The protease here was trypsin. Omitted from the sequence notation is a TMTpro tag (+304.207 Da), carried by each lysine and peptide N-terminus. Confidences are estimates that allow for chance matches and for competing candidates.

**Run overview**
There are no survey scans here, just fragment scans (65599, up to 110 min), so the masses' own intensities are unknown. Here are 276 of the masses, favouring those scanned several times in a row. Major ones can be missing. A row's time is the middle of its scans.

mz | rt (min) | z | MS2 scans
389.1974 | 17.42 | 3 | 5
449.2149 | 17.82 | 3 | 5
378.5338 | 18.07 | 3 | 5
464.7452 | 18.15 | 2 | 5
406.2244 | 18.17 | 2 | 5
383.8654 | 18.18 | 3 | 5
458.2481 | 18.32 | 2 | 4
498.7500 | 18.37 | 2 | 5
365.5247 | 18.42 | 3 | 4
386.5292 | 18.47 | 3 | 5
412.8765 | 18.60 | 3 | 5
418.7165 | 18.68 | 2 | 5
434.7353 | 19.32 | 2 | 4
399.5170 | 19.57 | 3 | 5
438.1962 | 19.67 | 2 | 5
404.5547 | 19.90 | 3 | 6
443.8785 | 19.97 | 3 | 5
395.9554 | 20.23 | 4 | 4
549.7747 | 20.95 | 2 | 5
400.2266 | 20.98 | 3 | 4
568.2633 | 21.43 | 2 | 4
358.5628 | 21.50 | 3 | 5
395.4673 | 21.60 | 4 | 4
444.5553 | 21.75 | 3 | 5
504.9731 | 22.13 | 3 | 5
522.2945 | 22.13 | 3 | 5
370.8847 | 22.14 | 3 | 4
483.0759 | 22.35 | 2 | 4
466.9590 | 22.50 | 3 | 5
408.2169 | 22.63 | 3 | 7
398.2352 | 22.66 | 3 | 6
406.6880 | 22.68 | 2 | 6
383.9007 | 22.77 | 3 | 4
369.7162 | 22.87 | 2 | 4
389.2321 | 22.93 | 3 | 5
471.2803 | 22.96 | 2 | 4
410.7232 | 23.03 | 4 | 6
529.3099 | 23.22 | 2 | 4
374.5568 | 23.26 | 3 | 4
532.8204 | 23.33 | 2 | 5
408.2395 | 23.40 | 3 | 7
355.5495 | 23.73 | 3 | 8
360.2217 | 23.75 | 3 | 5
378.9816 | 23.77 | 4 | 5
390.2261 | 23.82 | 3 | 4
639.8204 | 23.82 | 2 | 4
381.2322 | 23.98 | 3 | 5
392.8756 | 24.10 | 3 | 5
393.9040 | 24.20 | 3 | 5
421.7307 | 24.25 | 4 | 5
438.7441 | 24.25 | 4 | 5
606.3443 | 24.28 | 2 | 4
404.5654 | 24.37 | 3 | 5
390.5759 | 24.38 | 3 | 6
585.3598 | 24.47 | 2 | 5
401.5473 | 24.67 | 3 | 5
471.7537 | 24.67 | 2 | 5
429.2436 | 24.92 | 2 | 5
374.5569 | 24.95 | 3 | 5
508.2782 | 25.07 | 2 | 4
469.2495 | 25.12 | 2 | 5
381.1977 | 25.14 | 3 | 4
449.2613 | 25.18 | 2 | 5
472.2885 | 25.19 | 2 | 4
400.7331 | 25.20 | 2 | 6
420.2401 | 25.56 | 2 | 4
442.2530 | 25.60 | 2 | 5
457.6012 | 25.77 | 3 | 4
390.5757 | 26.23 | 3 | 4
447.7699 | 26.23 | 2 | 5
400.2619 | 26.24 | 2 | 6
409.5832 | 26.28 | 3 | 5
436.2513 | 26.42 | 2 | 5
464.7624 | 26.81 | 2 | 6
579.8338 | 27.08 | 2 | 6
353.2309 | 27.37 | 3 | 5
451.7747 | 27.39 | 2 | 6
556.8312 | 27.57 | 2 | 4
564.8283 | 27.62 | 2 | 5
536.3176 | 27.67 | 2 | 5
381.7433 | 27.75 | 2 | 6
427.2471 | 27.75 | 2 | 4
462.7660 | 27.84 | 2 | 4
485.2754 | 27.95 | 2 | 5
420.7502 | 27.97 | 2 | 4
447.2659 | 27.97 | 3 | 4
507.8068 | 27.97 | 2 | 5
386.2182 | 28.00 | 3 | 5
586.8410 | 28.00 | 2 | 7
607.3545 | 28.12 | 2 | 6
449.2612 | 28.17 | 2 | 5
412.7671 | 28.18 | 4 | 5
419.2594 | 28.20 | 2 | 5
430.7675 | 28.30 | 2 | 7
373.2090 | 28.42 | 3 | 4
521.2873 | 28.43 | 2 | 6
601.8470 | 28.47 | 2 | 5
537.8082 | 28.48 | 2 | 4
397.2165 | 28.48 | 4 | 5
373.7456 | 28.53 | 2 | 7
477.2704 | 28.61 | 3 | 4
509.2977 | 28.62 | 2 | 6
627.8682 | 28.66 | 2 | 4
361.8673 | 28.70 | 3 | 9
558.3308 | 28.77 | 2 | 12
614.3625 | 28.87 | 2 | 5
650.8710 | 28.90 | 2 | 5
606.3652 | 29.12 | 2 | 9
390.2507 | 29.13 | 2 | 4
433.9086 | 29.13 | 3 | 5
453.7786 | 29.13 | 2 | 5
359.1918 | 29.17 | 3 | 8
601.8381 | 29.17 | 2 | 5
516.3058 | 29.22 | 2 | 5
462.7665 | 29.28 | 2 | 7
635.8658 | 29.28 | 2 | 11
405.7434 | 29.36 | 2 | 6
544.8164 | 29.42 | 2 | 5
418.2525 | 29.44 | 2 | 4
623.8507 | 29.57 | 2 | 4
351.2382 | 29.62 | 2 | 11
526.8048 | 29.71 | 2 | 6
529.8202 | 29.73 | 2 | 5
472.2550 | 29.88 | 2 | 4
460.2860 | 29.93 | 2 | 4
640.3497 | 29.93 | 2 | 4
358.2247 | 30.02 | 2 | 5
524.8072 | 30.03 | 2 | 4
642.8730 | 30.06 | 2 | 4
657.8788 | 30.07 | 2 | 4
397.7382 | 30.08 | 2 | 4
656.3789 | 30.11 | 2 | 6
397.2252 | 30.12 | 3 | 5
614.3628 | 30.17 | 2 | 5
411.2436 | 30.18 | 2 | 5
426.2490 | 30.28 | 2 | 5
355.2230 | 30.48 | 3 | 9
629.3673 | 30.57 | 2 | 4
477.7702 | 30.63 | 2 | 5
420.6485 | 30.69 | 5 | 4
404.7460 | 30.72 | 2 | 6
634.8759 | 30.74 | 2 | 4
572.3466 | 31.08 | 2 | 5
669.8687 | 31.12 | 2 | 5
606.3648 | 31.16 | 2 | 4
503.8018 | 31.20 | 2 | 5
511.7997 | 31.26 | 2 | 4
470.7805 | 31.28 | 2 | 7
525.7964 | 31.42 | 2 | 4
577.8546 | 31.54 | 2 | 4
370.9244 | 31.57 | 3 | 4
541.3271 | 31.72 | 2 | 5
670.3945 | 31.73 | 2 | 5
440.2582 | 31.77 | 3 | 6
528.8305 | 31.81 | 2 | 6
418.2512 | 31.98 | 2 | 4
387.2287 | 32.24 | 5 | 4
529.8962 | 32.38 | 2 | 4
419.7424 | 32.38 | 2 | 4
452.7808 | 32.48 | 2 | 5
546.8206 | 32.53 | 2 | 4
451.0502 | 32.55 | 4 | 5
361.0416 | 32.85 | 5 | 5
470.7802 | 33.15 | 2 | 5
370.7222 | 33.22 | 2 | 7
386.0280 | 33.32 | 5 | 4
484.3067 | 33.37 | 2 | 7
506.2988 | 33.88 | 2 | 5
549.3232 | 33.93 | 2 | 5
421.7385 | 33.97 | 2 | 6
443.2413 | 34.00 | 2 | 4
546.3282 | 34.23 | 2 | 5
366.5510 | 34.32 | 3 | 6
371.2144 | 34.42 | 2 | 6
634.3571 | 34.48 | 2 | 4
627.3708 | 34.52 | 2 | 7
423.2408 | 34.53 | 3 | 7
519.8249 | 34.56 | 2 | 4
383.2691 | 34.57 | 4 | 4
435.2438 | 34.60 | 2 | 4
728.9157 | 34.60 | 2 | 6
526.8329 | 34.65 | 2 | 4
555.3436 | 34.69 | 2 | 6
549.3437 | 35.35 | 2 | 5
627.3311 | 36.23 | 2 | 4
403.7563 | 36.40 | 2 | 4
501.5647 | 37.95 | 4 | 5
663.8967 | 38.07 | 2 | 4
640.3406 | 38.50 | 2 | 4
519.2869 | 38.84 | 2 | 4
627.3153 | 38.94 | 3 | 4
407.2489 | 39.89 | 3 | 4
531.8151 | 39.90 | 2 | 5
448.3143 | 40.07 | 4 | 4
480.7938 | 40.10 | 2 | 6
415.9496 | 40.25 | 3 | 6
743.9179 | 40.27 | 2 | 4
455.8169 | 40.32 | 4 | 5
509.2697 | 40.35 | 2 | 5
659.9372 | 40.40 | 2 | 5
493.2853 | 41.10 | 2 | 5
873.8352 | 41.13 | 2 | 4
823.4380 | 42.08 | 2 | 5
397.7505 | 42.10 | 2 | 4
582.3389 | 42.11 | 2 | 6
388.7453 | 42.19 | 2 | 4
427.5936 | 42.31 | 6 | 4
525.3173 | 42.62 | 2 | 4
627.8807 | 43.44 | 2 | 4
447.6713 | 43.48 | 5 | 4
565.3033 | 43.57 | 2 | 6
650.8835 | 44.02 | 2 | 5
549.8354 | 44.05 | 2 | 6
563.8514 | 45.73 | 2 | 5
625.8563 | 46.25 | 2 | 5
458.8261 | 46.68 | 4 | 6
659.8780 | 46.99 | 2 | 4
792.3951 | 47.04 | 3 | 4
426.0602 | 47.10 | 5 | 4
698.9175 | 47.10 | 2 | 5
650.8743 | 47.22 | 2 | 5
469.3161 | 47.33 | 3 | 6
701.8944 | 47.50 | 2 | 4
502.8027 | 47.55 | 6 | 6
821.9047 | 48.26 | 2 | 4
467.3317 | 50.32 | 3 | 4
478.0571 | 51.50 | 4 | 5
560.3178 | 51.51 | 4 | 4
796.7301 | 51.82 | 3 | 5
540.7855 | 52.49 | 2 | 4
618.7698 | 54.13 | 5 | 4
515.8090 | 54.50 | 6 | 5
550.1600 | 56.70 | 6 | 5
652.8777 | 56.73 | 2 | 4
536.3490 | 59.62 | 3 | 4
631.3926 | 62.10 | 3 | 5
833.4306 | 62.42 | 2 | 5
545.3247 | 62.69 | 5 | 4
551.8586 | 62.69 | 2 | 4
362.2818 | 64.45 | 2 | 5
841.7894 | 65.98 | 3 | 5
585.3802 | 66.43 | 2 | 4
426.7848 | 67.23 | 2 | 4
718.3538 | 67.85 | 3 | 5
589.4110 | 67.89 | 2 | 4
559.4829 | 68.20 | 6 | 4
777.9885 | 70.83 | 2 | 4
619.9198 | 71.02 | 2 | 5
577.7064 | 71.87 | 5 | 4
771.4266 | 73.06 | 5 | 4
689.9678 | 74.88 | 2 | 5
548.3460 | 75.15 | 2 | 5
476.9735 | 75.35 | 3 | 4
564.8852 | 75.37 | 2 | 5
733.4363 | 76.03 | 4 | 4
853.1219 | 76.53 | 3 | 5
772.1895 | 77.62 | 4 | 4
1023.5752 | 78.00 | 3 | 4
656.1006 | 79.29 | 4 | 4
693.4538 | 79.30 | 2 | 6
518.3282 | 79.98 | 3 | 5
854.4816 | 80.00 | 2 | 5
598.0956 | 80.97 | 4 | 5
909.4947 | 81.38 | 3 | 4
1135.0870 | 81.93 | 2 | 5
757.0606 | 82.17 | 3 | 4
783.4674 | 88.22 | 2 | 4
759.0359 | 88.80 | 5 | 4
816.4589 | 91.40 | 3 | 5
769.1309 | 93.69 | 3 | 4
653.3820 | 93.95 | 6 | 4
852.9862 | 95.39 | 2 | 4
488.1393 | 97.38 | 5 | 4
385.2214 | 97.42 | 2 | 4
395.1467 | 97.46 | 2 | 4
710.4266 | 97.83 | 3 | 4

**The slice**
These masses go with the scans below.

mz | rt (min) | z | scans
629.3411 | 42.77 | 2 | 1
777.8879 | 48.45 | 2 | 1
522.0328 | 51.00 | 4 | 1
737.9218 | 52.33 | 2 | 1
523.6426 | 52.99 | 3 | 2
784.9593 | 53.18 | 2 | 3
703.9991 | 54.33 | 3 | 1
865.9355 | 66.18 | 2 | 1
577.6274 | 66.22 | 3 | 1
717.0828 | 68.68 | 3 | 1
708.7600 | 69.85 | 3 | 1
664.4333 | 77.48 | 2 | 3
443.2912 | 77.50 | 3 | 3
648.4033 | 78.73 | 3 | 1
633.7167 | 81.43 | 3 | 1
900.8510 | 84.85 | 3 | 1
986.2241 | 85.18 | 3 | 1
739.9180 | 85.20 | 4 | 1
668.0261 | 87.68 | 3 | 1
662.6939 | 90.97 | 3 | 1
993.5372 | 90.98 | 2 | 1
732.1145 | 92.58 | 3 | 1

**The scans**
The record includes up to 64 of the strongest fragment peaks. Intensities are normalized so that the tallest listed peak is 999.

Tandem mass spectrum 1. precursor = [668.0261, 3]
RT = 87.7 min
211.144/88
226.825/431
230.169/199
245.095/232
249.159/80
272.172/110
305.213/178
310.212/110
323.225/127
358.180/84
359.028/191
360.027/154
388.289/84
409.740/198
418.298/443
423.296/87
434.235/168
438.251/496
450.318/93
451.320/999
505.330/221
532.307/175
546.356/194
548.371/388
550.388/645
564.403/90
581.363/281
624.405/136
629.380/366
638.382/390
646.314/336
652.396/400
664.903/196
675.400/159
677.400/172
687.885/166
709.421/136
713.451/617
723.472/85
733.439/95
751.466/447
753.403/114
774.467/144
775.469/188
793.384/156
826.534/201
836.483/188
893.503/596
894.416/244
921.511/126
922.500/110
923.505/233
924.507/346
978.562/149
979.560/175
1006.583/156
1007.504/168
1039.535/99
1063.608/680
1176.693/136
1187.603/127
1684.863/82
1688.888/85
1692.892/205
Ion assignments:
434.235: y4
646.314: y6
793.384: y7
1007.504: y9
418.298: b1
505.330: b2
652.396: b3
751.466: b4
1187.603: y11-64
624.405: a3
723.472: a4
305.213: intact tag
Best candidate: LSFVPM[+15.9949]ITFPDATSR [very high, 99%]
Looks chimeric with: LYGPTGIGILYVK/3 at m/z 668.08, with y1 451.320, y2 550.388, b2 581.363, b3 638.382, y3 713.451, y4 826.534, b5 836.483, b6 893.503, b7 1006.583, b8 1063.608, b9 1176.693

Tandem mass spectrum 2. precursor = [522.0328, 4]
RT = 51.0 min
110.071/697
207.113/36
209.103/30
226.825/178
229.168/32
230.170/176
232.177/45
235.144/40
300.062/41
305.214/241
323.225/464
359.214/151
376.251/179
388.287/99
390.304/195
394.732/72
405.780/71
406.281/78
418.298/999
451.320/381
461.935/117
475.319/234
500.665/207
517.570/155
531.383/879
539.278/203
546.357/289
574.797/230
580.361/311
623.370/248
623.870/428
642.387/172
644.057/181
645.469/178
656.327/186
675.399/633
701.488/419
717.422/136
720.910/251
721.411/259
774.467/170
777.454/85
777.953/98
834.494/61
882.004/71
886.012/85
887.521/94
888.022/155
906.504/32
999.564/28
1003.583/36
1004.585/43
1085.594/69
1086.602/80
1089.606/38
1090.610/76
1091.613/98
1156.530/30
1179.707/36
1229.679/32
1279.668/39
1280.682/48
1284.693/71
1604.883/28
Ion assignments:
451.320: y1
580.361: y2
717.422: y3
359.214: y3^2
394.732: y4^2
539.278: y7^2
574.797: y8^2
656.327: y9^2
376.251: b1
475.319: b2
546.357: b3
675.399: b4
774.467: b5
110.071: immonium H
305.214: intact tag
Best candidate: AVAEVYASSDAHEK [very high, 99%]

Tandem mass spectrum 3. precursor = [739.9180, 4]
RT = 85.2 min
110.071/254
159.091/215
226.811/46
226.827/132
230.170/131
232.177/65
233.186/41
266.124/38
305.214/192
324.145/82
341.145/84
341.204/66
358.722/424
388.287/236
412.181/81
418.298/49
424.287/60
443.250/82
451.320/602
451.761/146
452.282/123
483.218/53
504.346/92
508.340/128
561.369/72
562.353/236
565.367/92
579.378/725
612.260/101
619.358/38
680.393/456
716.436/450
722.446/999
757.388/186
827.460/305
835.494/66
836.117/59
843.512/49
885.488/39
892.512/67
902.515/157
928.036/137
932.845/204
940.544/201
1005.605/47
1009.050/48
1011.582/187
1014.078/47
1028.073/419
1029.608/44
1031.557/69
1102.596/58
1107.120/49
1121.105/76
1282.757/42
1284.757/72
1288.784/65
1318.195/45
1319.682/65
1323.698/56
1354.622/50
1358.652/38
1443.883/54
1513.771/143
Ion assignments:
451.320: y1
579.378: y2
716.436: y3
358.722: y3^2
902.515: y4
451.761: y4^2
1031.557: y5
1102.596: y6
1513.771: y10
757.388: y10^2
1009.050: y12^2
452.282: b1
565.367: b2
680.393: b3
827.460: b4
940.544: b5
1011.582: b6
1443.883: b7
722.446: b7^2
835.494: b9^2
892.512: b10^2
928.036: b11^2
1028.073: b13^2
1121.105: b14^2
836.117: b16^3
561.369: y2-18
562.353: y2-17
885.488: y4-17
443.250: y4-17^2
424.287: a1
266.124: int(HQ)
324.145: int(WH)
341.145: int(PEN)
412.181: int(PENA)
483.218: int(PENAA)
504.346: int(AK)
612.260: int(PENAAE)
110.071: immonium H
159.091: immonium W
305.214: intact tag
Best candidate: FLDFLAKPENAAEWHQK [very high, 99%]

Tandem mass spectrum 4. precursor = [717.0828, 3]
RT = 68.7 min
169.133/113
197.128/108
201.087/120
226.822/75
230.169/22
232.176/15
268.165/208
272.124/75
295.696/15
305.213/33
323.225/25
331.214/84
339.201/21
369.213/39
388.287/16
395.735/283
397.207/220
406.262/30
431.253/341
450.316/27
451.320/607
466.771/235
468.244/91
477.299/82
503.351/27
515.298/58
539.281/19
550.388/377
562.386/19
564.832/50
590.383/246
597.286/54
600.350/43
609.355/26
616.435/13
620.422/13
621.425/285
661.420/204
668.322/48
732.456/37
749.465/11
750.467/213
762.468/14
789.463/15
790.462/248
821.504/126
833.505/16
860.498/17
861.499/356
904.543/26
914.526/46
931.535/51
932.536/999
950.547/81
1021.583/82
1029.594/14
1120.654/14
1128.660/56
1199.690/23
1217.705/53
Ion assignments:
451.320: y1
550.388: y2
621.425: y3
750.467: y4
821.504: y5
950.547: y6
1021.583: y7
1120.654: y8
1217.705: y9
609.355: y9^2
406.262: b1
477.299: b2
590.383: b3
661.420: b4
790.462: b5
861.499: b6
932.536: b7
1029.594: b8
1128.660: b9
1199.690: b10
732.456: y4-18
466.771: y6-18^2
600.350: y9-18^2
914.526: b7-18
562.386: a3
762.468: a5
833.505: a6
904.543: a7
169.133: int(PV-28)
197.128: int(PV)
201.087: int(AE)
268.165: int(APV)
272.124: int(AEA)
339.201: int(AAPV)
397.207: int(PVAE)
468.244: int(PVAEA)
597.286: int(PVAEAE)
305.213: intact tag
Best candidate: TAIAEAAPVAEAEAVK [very high, 99%]

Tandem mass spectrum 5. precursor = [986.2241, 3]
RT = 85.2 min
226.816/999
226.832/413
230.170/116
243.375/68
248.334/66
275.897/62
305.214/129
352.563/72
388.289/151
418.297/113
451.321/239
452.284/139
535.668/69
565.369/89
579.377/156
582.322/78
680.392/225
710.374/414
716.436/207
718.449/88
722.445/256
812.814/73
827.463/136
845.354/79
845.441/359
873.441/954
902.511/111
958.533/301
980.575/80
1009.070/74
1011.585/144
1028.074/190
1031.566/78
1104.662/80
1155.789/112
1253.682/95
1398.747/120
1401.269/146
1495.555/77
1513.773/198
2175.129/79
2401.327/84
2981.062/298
The same neutral mass as scan 3, in a different charge state and at about the same time. Recurring here: that scan's b13^2, y1, y2, y3, y4, y5, y10 and y12^2.
Ion assignments:
451.321: y1
579.377: y2
716.436: y3
902.511: y4
1031.566: y5
1513.773: y10
1009.070: y12^2
452.284: b1
565.369: b2
680.392: b3
827.463: b4
1011.585: b6
722.445: b7^2
1028.074: b13^2
1253.682: b16^2
305.214: intact tag
Best candidate: FLDFLAKPENAAEWHQK [very high, 99%]

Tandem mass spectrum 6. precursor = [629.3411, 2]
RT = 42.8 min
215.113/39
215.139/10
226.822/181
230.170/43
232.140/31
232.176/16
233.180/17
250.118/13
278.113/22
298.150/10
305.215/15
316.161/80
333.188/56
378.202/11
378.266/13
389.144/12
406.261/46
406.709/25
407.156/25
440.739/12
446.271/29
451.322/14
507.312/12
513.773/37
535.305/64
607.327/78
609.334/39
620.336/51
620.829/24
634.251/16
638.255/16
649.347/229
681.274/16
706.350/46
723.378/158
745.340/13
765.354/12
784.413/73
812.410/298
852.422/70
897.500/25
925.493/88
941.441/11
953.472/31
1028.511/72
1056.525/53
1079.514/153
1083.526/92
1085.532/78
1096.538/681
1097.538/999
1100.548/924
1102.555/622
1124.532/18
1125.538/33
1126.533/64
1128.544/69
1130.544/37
Ion assignments:
232.140: y2
333.188: y3
446.271: y4
609.334: y5
723.378: y6
852.422: y7
406.261: b1
535.305: b2
649.347: b3
812.410: b4
925.493: b5
215.113: y2-17
316.161: y3-17
706.350: y6-17
378.266: a1
507.312: a2
784.413: a4
897.500: a5
620.336: precursor-18^2
620.829: precursor-17^2
378.202: int(YIT)
389.144: int(ENY-18)
407.156: int(ENY)
305.215: intact tag
Best candidate: TENYITGR [very high, 99%]

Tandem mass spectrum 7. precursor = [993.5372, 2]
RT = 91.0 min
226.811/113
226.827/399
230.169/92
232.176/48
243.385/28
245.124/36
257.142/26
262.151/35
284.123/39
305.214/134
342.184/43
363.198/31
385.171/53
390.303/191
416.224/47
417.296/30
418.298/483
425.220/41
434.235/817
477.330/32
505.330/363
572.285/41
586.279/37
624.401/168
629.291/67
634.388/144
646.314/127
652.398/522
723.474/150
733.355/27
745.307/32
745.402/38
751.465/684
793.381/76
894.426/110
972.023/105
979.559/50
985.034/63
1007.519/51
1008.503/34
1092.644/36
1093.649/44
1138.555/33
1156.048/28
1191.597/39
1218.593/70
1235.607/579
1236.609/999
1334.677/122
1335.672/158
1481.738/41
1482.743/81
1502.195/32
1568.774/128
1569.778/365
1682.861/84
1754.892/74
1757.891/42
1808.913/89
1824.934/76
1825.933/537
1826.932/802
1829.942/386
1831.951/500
Against scan 1, this peptide measures about 16.00 Da lighter. Shared peaks include scan 1's b1, b2, b3, b4, y4, y6, y7 and y9.
Ion assignments:
262.151: y2
363.198: y3
434.235: y4
646.314: y6
793.381: y7
894.426: y8
1007.519: y9
1138.555: y10
1235.607: y11
1334.677: y12
1481.738: y13
1568.774: y14
418.298: b1
505.330: b2
652.398: b3
751.465: b4
979.559: b6
1092.644: b7
245.124: y2-17
416.224: y4-18
629.291: y6-17
634.388: b3-18
390.303: a1
477.330: a2
624.401: a3
723.474: a4
284.123: int(PDA)
342.184: int(PMI)
385.171: int(PDAT)
305.214: intact tag
1093.649: b7 M+1
1335.672: y12 M+1
Best candidate: LSFVPMITFPDATSR [very high, 99%]

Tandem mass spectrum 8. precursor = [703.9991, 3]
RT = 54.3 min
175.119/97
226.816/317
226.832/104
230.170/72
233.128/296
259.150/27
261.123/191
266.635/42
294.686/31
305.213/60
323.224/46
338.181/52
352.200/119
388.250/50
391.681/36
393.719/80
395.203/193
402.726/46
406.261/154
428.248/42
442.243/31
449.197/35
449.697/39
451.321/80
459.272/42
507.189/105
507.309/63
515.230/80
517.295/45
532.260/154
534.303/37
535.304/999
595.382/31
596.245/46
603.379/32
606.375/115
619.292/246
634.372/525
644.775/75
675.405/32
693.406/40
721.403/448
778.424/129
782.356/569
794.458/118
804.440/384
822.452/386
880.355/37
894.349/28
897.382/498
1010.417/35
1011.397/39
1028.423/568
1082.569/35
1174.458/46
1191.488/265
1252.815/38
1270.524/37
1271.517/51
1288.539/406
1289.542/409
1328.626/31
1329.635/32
Ion assignments:
175.119: y1
338.181: y2
395.203: y3
532.260: y4
266.635: y4^2
619.292: y5
782.356: y6
391.681: y6^2
897.382: y7
449.197: y7^2
1028.423: y8
1191.488: y9
596.245: y9^2
1288.539: y10
644.775: y10^2
406.261: b1
535.304: b2
634.372: b3
721.403: b4
822.452: b5
1082.569: b7
1328.626: b9
515.230: y4-17
880.355: y7-17
1010.417: y8-18
1011.397: y8-17
1174.458: y9-17
1270.524: y10-18
1271.517: y10-17
517.295: b2-18
804.440: b5-18
507.309: a2
606.375: a3
693.406: a4
794.458: a5
233.128: int(PY-28)
261.123: int(PY)
507.189: int(PYMD)
305.213: intact tag
449.697: y7^2 M+1
1289.542: y10 M+1
1329.635: b9 M+1
Best candidate: TQ[+0.9840]VSTPYMDYSHGYR [very high, 99%]

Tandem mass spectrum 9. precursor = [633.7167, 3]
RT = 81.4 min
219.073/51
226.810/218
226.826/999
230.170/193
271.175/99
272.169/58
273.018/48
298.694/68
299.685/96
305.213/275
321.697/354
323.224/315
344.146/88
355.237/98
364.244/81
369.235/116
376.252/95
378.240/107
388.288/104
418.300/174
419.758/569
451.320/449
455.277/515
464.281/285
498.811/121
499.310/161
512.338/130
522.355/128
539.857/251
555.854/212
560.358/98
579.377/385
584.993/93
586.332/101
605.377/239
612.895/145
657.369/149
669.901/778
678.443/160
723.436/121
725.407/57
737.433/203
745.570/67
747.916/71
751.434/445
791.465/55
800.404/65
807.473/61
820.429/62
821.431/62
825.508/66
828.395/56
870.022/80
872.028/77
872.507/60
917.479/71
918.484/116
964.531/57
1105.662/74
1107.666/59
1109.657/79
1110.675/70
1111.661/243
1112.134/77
Ion assignments:
451.320: y1
522.355: y2
579.377: y3
678.443: y4
825.508: y5
271.175: b2^2
321.697: b3^2
378.240: b4^2
464.281: b6^2
369.235: b4-18^2
419.758: b5-18^2
455.277: b6-18^2
305.213: intact tag
Best candidate: VHTITAFFVGAK [very high, 99%]

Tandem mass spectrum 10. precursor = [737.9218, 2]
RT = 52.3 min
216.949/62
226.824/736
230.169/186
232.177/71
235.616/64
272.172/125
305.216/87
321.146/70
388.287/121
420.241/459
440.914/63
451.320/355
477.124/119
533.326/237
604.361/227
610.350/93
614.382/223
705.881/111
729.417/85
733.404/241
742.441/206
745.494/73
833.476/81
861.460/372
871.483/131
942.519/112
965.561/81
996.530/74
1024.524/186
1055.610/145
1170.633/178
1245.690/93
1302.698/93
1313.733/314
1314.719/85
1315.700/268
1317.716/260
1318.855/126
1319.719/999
Ion assignments:
451.320: y1
614.382: y2
742.441: y3
871.483: y4
942.519: y5
1055.610: y6
420.241: b1
533.326: b2
604.361: b3
733.404: b4
861.460: b5
1024.524: b6
996.530: a6
305.216: intact tag
Best candidate: DIAEQYK [very high, 99%]

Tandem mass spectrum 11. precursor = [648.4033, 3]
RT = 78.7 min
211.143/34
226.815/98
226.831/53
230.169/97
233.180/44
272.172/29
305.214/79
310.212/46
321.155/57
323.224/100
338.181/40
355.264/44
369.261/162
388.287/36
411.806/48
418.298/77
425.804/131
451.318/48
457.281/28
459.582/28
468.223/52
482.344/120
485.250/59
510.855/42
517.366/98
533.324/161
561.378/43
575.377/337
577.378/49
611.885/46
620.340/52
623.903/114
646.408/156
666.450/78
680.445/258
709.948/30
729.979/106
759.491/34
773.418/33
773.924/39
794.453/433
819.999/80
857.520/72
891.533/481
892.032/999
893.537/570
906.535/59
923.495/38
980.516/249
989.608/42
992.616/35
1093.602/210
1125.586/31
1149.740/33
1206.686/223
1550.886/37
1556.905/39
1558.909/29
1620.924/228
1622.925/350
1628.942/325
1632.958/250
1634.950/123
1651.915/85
Ion assignments:
338.181: y2
485.250: y3
794.453: y6
923.495: y7
980.516: y8
1093.602: y9
1206.686: y10
369.261: b1^2
425.804: b2^2
482.344: b3^2
510.855: b4^2
1149.740: b5
575.377: b5^2
623.903: b6^2
680.445: b7^2
729.979: b8^2
321.155: y2-17
468.223: y3-17
310.212: int(PIV)
457.281: int(PIVF)
620.340: int(PIVFY)
305.214: intact tag
Best candidate: KILGEPIVFYR [very high, 99%]

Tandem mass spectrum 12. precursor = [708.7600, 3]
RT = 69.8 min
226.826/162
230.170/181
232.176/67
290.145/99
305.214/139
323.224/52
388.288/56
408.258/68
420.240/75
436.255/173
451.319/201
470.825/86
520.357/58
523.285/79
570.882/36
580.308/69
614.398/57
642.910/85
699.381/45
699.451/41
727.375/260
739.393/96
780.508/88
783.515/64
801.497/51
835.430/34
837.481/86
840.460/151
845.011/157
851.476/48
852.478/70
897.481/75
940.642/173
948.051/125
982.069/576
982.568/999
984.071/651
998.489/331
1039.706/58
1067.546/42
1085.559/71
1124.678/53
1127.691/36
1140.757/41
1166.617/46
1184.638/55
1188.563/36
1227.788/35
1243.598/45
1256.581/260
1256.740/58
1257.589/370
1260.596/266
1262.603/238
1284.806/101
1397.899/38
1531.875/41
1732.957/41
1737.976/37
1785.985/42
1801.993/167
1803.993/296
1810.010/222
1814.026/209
Ion assignments:
451.319: y1
940.642: y3
470.825: y3^2
1039.706: y4
520.357: y4^2
1140.757: y5
570.882: y5^2
1227.788: y6
614.398: y6^2
1284.806: y7
642.910: y7^2
1397.899: y8
699.451: y8^2
801.497: y10^2
845.011: y11^2
436.255: b1
523.285: b2
580.308: b3
727.375: b4
840.460: b5
897.481: b6
1085.559: b8
1184.638: b9
837.481: b11^2
1067.546: b8-18
1166.617: b9-18
408.258: a1
699.381: a4
305.214: intact tag
Best candidate: MSGFLGSTVGKK [very high, 99%]
Looks chimeric with: DYGVLFEDR/2 at m/z 709.37, with y2 290.145, b4 739.393, y7 835.430, b5 852.478, y8 998.489

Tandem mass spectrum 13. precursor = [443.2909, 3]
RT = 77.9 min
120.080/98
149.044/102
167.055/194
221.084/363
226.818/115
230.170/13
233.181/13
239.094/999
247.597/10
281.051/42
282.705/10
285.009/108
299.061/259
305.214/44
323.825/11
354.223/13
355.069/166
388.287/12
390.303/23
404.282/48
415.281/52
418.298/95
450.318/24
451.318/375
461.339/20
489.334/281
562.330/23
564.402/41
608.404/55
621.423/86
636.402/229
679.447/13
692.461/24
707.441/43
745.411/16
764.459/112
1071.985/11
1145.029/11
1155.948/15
Ion assignments:
451.318: y1
564.402: y2
282.705: y2^2
621.423: y3
692.461: y4
418.298: b1
489.334: b2
636.402: b3
707.441: b4
764.459: b5
390.303: a1
461.339: a2
608.404: a3
679.447: a4
120.080: immonium F
305.214: intact tag
Best candidate: LAFAGLK [moderate, 80%] or LAFAGIK [very low, 20%]

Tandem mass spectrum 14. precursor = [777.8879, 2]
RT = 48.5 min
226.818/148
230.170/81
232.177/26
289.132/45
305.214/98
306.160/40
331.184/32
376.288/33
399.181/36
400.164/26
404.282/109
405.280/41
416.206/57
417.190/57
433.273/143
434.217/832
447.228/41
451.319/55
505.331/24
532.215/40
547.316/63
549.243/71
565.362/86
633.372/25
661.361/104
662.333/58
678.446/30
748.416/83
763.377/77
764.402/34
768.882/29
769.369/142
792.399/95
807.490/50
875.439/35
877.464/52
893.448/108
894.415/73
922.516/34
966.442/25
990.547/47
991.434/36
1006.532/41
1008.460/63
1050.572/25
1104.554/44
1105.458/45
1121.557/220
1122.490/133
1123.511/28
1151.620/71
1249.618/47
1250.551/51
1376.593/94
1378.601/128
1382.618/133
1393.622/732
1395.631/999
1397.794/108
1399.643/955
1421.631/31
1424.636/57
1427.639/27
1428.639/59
Ion assignments:
306.160: y2
434.217: y3
549.243: y4
662.333: y5
763.377: y6
894.415: y7
1008.460: y8
433.273: b1
547.316: b2
661.361: b3
792.399: b4
893.448: b5
1006.532: b6
1121.557: b7
1249.618: b8
289.132: y2-17
416.206: y3-18
417.190: y3-17
532.215: y4-17
991.434: y8-17
875.439: b5-18
405.280: a1
764.402: a4
768.882: precursor-18^2
769.369: precursor-17^2
305.214: intact tag
Best candidate: QNNMTLDQMR [very high, 99%]
Looks chimeric with: VTQDEINK/2 at m/z 777.95, with y1 451.319, b2 505.331, y2 565.362, y3 678.446, b4 748.416, y4 807.490, b5 877.464, y5 922.516, b6 990.547, y6 1050.572, y7 1151.620

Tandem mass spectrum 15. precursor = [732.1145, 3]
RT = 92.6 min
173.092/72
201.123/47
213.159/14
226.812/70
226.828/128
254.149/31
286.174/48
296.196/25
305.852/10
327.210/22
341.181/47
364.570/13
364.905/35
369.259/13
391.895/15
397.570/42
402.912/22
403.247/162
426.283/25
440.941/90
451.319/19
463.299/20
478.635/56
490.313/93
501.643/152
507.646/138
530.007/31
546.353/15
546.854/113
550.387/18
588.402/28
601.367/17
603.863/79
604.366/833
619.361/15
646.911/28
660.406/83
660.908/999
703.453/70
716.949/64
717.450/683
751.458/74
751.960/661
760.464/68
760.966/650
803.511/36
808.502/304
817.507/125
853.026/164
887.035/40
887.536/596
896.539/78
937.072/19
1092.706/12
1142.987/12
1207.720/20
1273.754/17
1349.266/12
Ion assignments:
369.259: b1^2
426.283: b2^2
490.313: b3^2
1092.706: b4
546.854: b4^2
1207.720: b5
604.366: b5^2
660.908: b6^2
717.450: b7^2
760.966: b8^2
817.507: b9^2
853.026: b10^2
896.539: b11^2
173.092: y2-18
286.174: y3-18
751.960: b8-18^2
808.502: b9-18^2
887.536: b11-18^2
937.072: b12-18^2
201.123: int(IS)
213.159: int(VL)
Best candidate: KNQLDLISLASVLAT [very high, 99%]

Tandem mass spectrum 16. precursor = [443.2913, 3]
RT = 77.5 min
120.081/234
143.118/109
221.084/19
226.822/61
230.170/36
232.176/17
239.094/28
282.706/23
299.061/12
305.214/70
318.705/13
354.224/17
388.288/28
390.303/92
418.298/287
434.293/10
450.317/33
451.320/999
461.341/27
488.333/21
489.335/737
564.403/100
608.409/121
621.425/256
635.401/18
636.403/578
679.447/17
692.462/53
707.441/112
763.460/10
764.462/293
Ion assignments:
451.320: y1
564.403: y2
282.706: y2^2
621.425: y3
692.462: y4
418.298: b1
489.335: b2
636.403: b3
707.441: b4
764.462: b5
434.293: y1-17
390.303: a1
461.341: a2
608.409: a3
679.447: a4
120.081: immonium F
305.214: intact tag
Best candidate: LAFAGLK [moderate, 80%] or LAFAGIK [very low, 20%]

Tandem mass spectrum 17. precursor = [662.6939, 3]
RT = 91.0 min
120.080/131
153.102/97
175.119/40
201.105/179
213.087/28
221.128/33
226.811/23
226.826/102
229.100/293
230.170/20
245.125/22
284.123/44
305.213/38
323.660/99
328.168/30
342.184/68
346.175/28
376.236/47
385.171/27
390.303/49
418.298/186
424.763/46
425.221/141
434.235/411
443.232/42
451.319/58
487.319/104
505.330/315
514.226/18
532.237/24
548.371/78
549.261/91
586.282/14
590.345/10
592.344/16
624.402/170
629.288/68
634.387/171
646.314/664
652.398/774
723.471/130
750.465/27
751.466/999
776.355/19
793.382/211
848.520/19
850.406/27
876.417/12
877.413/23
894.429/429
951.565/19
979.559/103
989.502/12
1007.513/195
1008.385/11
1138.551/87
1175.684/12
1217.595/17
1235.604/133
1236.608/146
Same neutral mass as scan 7, in a different charge state and at about the same time. The peaks in common include that scan's b6, y4, y6, y7, y8, y9, y10 and y11.
Ion assignments:
175.119: y1
434.235: y4
549.261: y5
646.314: y6
323.660: y6^2
793.382: y7
894.429: y8
1007.513: y9
1138.551: y10
1235.604: y11
418.298: b1
505.330: b2
652.398: b3
751.466: b4
848.520: b5
979.559: b6
245.125: y2-17
346.175: y3-17
532.237: y5-17
629.288: y6-17
776.355: y7-17
876.417: y8-18
989.502: y9-18
1217.595: y11-18
487.319: b2-18
634.387: b3-18
1175.684: b8-18
390.303: a1
624.402: a3
723.471: a4
951.565: a6
201.105: int(PM-28)
213.087: int(PD)
229.100: int(PM)
284.123: int(PDA)
328.168: int(VPM)
342.184: int(PMI)
385.171: int(PDAT)
443.232: int(PMIT)
120.080: immonium F
305.213: intact tag
1236.608: y11 M+1
Best candidate: LSFVPMITFPDATSR [very high, 99%]

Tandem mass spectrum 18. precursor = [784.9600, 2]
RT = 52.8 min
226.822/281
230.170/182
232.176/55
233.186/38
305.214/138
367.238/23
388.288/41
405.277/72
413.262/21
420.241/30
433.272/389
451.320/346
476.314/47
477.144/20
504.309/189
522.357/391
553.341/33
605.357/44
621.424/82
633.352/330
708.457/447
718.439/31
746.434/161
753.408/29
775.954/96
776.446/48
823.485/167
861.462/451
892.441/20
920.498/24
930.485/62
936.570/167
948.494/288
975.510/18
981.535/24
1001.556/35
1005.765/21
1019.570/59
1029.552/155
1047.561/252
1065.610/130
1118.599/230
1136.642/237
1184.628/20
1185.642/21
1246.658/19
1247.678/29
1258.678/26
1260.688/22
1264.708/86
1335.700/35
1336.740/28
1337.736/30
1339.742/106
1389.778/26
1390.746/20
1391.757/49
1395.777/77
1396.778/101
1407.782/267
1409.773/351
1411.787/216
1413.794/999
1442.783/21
Ion assignments:
451.320: y1
522.357: y2
621.424: y3
708.457: y4
823.485: y5
936.570: y6
1065.610: y7
1136.642: y8
433.272: b1
504.309: b2
633.352: b3
746.434: b4
861.462: b5
948.494: b6
1047.561: b7
1118.599: b8
930.485: b6-18
1029.552: b7-18
405.277: a1
476.314: a2
605.357: a3
718.439: a4
920.498: a6
1019.570: a7
775.954: precursor-18^2
776.446: precursor-17^2
305.214: intact tag
Best candidate: QAELDSVAK [very high, 99%]

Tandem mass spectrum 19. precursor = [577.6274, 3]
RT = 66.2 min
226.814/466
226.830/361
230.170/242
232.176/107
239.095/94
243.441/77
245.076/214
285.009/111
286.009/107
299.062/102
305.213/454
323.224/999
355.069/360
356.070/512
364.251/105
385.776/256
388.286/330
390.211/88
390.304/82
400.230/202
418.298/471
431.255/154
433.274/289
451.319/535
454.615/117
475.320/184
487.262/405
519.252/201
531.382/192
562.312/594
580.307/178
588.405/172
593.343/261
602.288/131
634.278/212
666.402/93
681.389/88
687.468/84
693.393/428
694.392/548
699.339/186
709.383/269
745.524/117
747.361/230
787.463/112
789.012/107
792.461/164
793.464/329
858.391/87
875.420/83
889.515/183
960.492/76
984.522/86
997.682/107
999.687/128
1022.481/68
Ion assignments:
390.211: y3
519.252: y4
634.278: y5
747.361: y6
875.420: y7
1022.481: y8
433.274: b1
562.312: b2
709.383: b3
984.522: b5
858.391: y7-17
681.389: a3
305.213: intact tag
Best candidate: QEFFQIDENTR [very high, 99%]

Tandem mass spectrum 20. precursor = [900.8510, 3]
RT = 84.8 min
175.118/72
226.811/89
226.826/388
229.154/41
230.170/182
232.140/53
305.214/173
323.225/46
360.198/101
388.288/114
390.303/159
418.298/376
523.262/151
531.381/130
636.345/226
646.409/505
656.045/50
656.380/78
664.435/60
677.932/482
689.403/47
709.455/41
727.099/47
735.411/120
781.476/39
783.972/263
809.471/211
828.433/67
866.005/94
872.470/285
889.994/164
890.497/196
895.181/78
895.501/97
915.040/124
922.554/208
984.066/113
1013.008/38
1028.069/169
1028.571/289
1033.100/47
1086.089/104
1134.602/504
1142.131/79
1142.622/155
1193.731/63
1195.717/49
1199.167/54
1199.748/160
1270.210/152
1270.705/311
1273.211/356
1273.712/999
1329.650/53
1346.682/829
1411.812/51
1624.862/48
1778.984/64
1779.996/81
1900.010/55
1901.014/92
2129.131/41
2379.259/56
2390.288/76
Ion assignments:
175.118: y1
232.140: y2
360.198: y3
523.262: y4
636.345: y5
735.411: y6
872.470: y7
1134.602: y9
1346.682: y11
1778.984: y12
889.994: y12^2
1028.069: y14^2
1142.131: y16^2
418.298: b1
531.381: b2
646.409: b3
809.471: b4
922.554: b5
677.932: b6^2
783.972: b8^2
915.040: b10^2
1033.100: b12^2
1329.650: y11-17
390.303: a1
781.476: a4
895.181: precursor-17^3
709.455: int(YIK)
305.214: intact tag
890.497: y12^2 M+1
1028.571: y14^2 M+1
1142.622: y16^2 M+1
1779.996: y12 M+1
Best candidate: ILDYIKPDYVHVLYQGR [very high, 99%]

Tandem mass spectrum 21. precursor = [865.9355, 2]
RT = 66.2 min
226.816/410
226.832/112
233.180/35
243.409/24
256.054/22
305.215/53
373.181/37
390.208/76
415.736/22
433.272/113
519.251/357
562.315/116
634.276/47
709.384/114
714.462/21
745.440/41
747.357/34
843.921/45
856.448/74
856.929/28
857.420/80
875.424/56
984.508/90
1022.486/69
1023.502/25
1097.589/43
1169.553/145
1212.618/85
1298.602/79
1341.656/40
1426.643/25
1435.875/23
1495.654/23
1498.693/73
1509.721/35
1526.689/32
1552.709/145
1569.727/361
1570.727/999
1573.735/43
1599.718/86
Same neutral mass as scan 19, at another charge and at about the same time. Shared peaks include that scan's b3, b5, y3, y4, y5, y6, y7 and y8.
Ion assignments:
390.208: y3
519.251: y4
634.276: y5
747.357: y6
875.424: y7
1022.486: y8
1169.553: y9
1298.602: y10
433.272: b1
562.315: b2
709.384: b3
856.448: b4
984.508: b5
1097.589: b6
1212.618: b7
1341.656: b8
373.181: y3-17
856.929: precursor-18^2
857.420: precursor-17^2
305.215: intact tag
Best candidate: QEFFQIDENTR [very high, 99%]

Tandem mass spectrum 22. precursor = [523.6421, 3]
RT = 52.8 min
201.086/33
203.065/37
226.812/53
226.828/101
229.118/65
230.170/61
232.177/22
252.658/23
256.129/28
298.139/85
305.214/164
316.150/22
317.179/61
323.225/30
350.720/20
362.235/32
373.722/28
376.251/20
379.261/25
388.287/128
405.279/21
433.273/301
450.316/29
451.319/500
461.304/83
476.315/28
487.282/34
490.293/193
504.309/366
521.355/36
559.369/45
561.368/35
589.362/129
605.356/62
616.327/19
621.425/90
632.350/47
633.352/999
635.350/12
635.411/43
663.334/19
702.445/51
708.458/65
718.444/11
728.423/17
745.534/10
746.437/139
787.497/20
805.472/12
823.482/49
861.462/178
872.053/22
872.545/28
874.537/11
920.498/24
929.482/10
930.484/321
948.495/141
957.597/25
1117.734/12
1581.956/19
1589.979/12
The same neutral mass as scan 18, at another charge and at about the same time. The peaks in common include that scan's b3, b4, b5, b6, y1, y3, y4 and y5.
Ion assignments:
451.319: y1
621.425: y3
708.458: y4
823.482: y5
433.273: b1
504.309: b2
633.352: b3
746.437: b4
861.462: b5
948.495: b6
805.472: y5-18
487.282: b2-17
616.327: b3-17
728.423: b4-18
930.484: b6-18
405.279: a1
476.315: a2
605.356: a3
718.444: a4
920.498: a6
201.086: int(AE)
203.065: int(DS)
229.118: int(LD)
298.139: int(LDS-18)
316.150: int(LDS)
305.214: intact tag
Best candidate: QAELDSVAK [very high, 99%]

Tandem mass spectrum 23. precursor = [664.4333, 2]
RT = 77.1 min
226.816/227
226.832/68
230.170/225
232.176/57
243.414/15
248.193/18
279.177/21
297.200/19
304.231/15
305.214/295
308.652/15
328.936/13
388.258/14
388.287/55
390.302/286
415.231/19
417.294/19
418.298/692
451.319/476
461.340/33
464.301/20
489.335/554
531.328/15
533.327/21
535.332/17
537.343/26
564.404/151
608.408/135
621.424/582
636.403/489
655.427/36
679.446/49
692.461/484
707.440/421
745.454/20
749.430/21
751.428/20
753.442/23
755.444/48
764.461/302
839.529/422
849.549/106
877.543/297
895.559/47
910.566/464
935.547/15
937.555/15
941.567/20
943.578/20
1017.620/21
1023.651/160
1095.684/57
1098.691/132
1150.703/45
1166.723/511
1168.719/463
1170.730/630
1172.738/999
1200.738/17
Ion assignments:
451.319: y1
564.404: y2
621.424: y3
692.461: y4
839.529: y5
910.566: y6
418.298: b1
489.335: b2
636.403: b3
707.440: b4
764.461: b5
877.543: b6
390.302: a1
461.340: a2
608.408: a3
679.446: a4
849.549: a6
655.427: precursor-18^2
305.214: intact tag
Best candidate: LAFAGLK [moderate, 80%] or LAFAGIK [very low, 20%]

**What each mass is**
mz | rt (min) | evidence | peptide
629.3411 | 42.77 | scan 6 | TENYITGR
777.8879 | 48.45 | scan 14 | QNNMTLDQMR
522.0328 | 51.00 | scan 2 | AVAEVYASSDAHEK
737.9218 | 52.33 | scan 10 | DIAEQYK
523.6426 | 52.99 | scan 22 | QAELDSVAK
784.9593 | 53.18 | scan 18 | QAELDSVAK
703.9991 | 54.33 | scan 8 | TQ[+0.9840]VSTPYMDYSHGYR
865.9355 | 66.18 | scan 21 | QEFFQIDENTR
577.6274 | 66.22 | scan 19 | QEFFQIDENTR
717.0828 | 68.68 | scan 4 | TAIAEAAPVAEAEAVK
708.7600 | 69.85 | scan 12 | MSGFLGSTVGKK
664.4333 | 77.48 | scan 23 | LAFAGLK (I or L uncertain)
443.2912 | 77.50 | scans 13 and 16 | LAFAGLK (I or L uncertain)
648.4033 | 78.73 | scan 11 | KILGEPIVFYR
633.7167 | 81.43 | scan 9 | VHTITAFFVGAK
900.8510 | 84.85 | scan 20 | ILDYIKPDYVHVLYQGR
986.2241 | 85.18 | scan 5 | FLDFLAKPENAAEWHQK
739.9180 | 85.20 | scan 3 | FLDFLAKPENAAEWHQK
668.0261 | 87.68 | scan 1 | LSFVPM[+15.9949]ITFPDATSR
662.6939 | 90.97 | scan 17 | LSFVPMITFPDATSR
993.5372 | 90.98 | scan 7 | LSFVPMITFPDATSR
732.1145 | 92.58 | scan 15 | KNQLDLISLASVLAT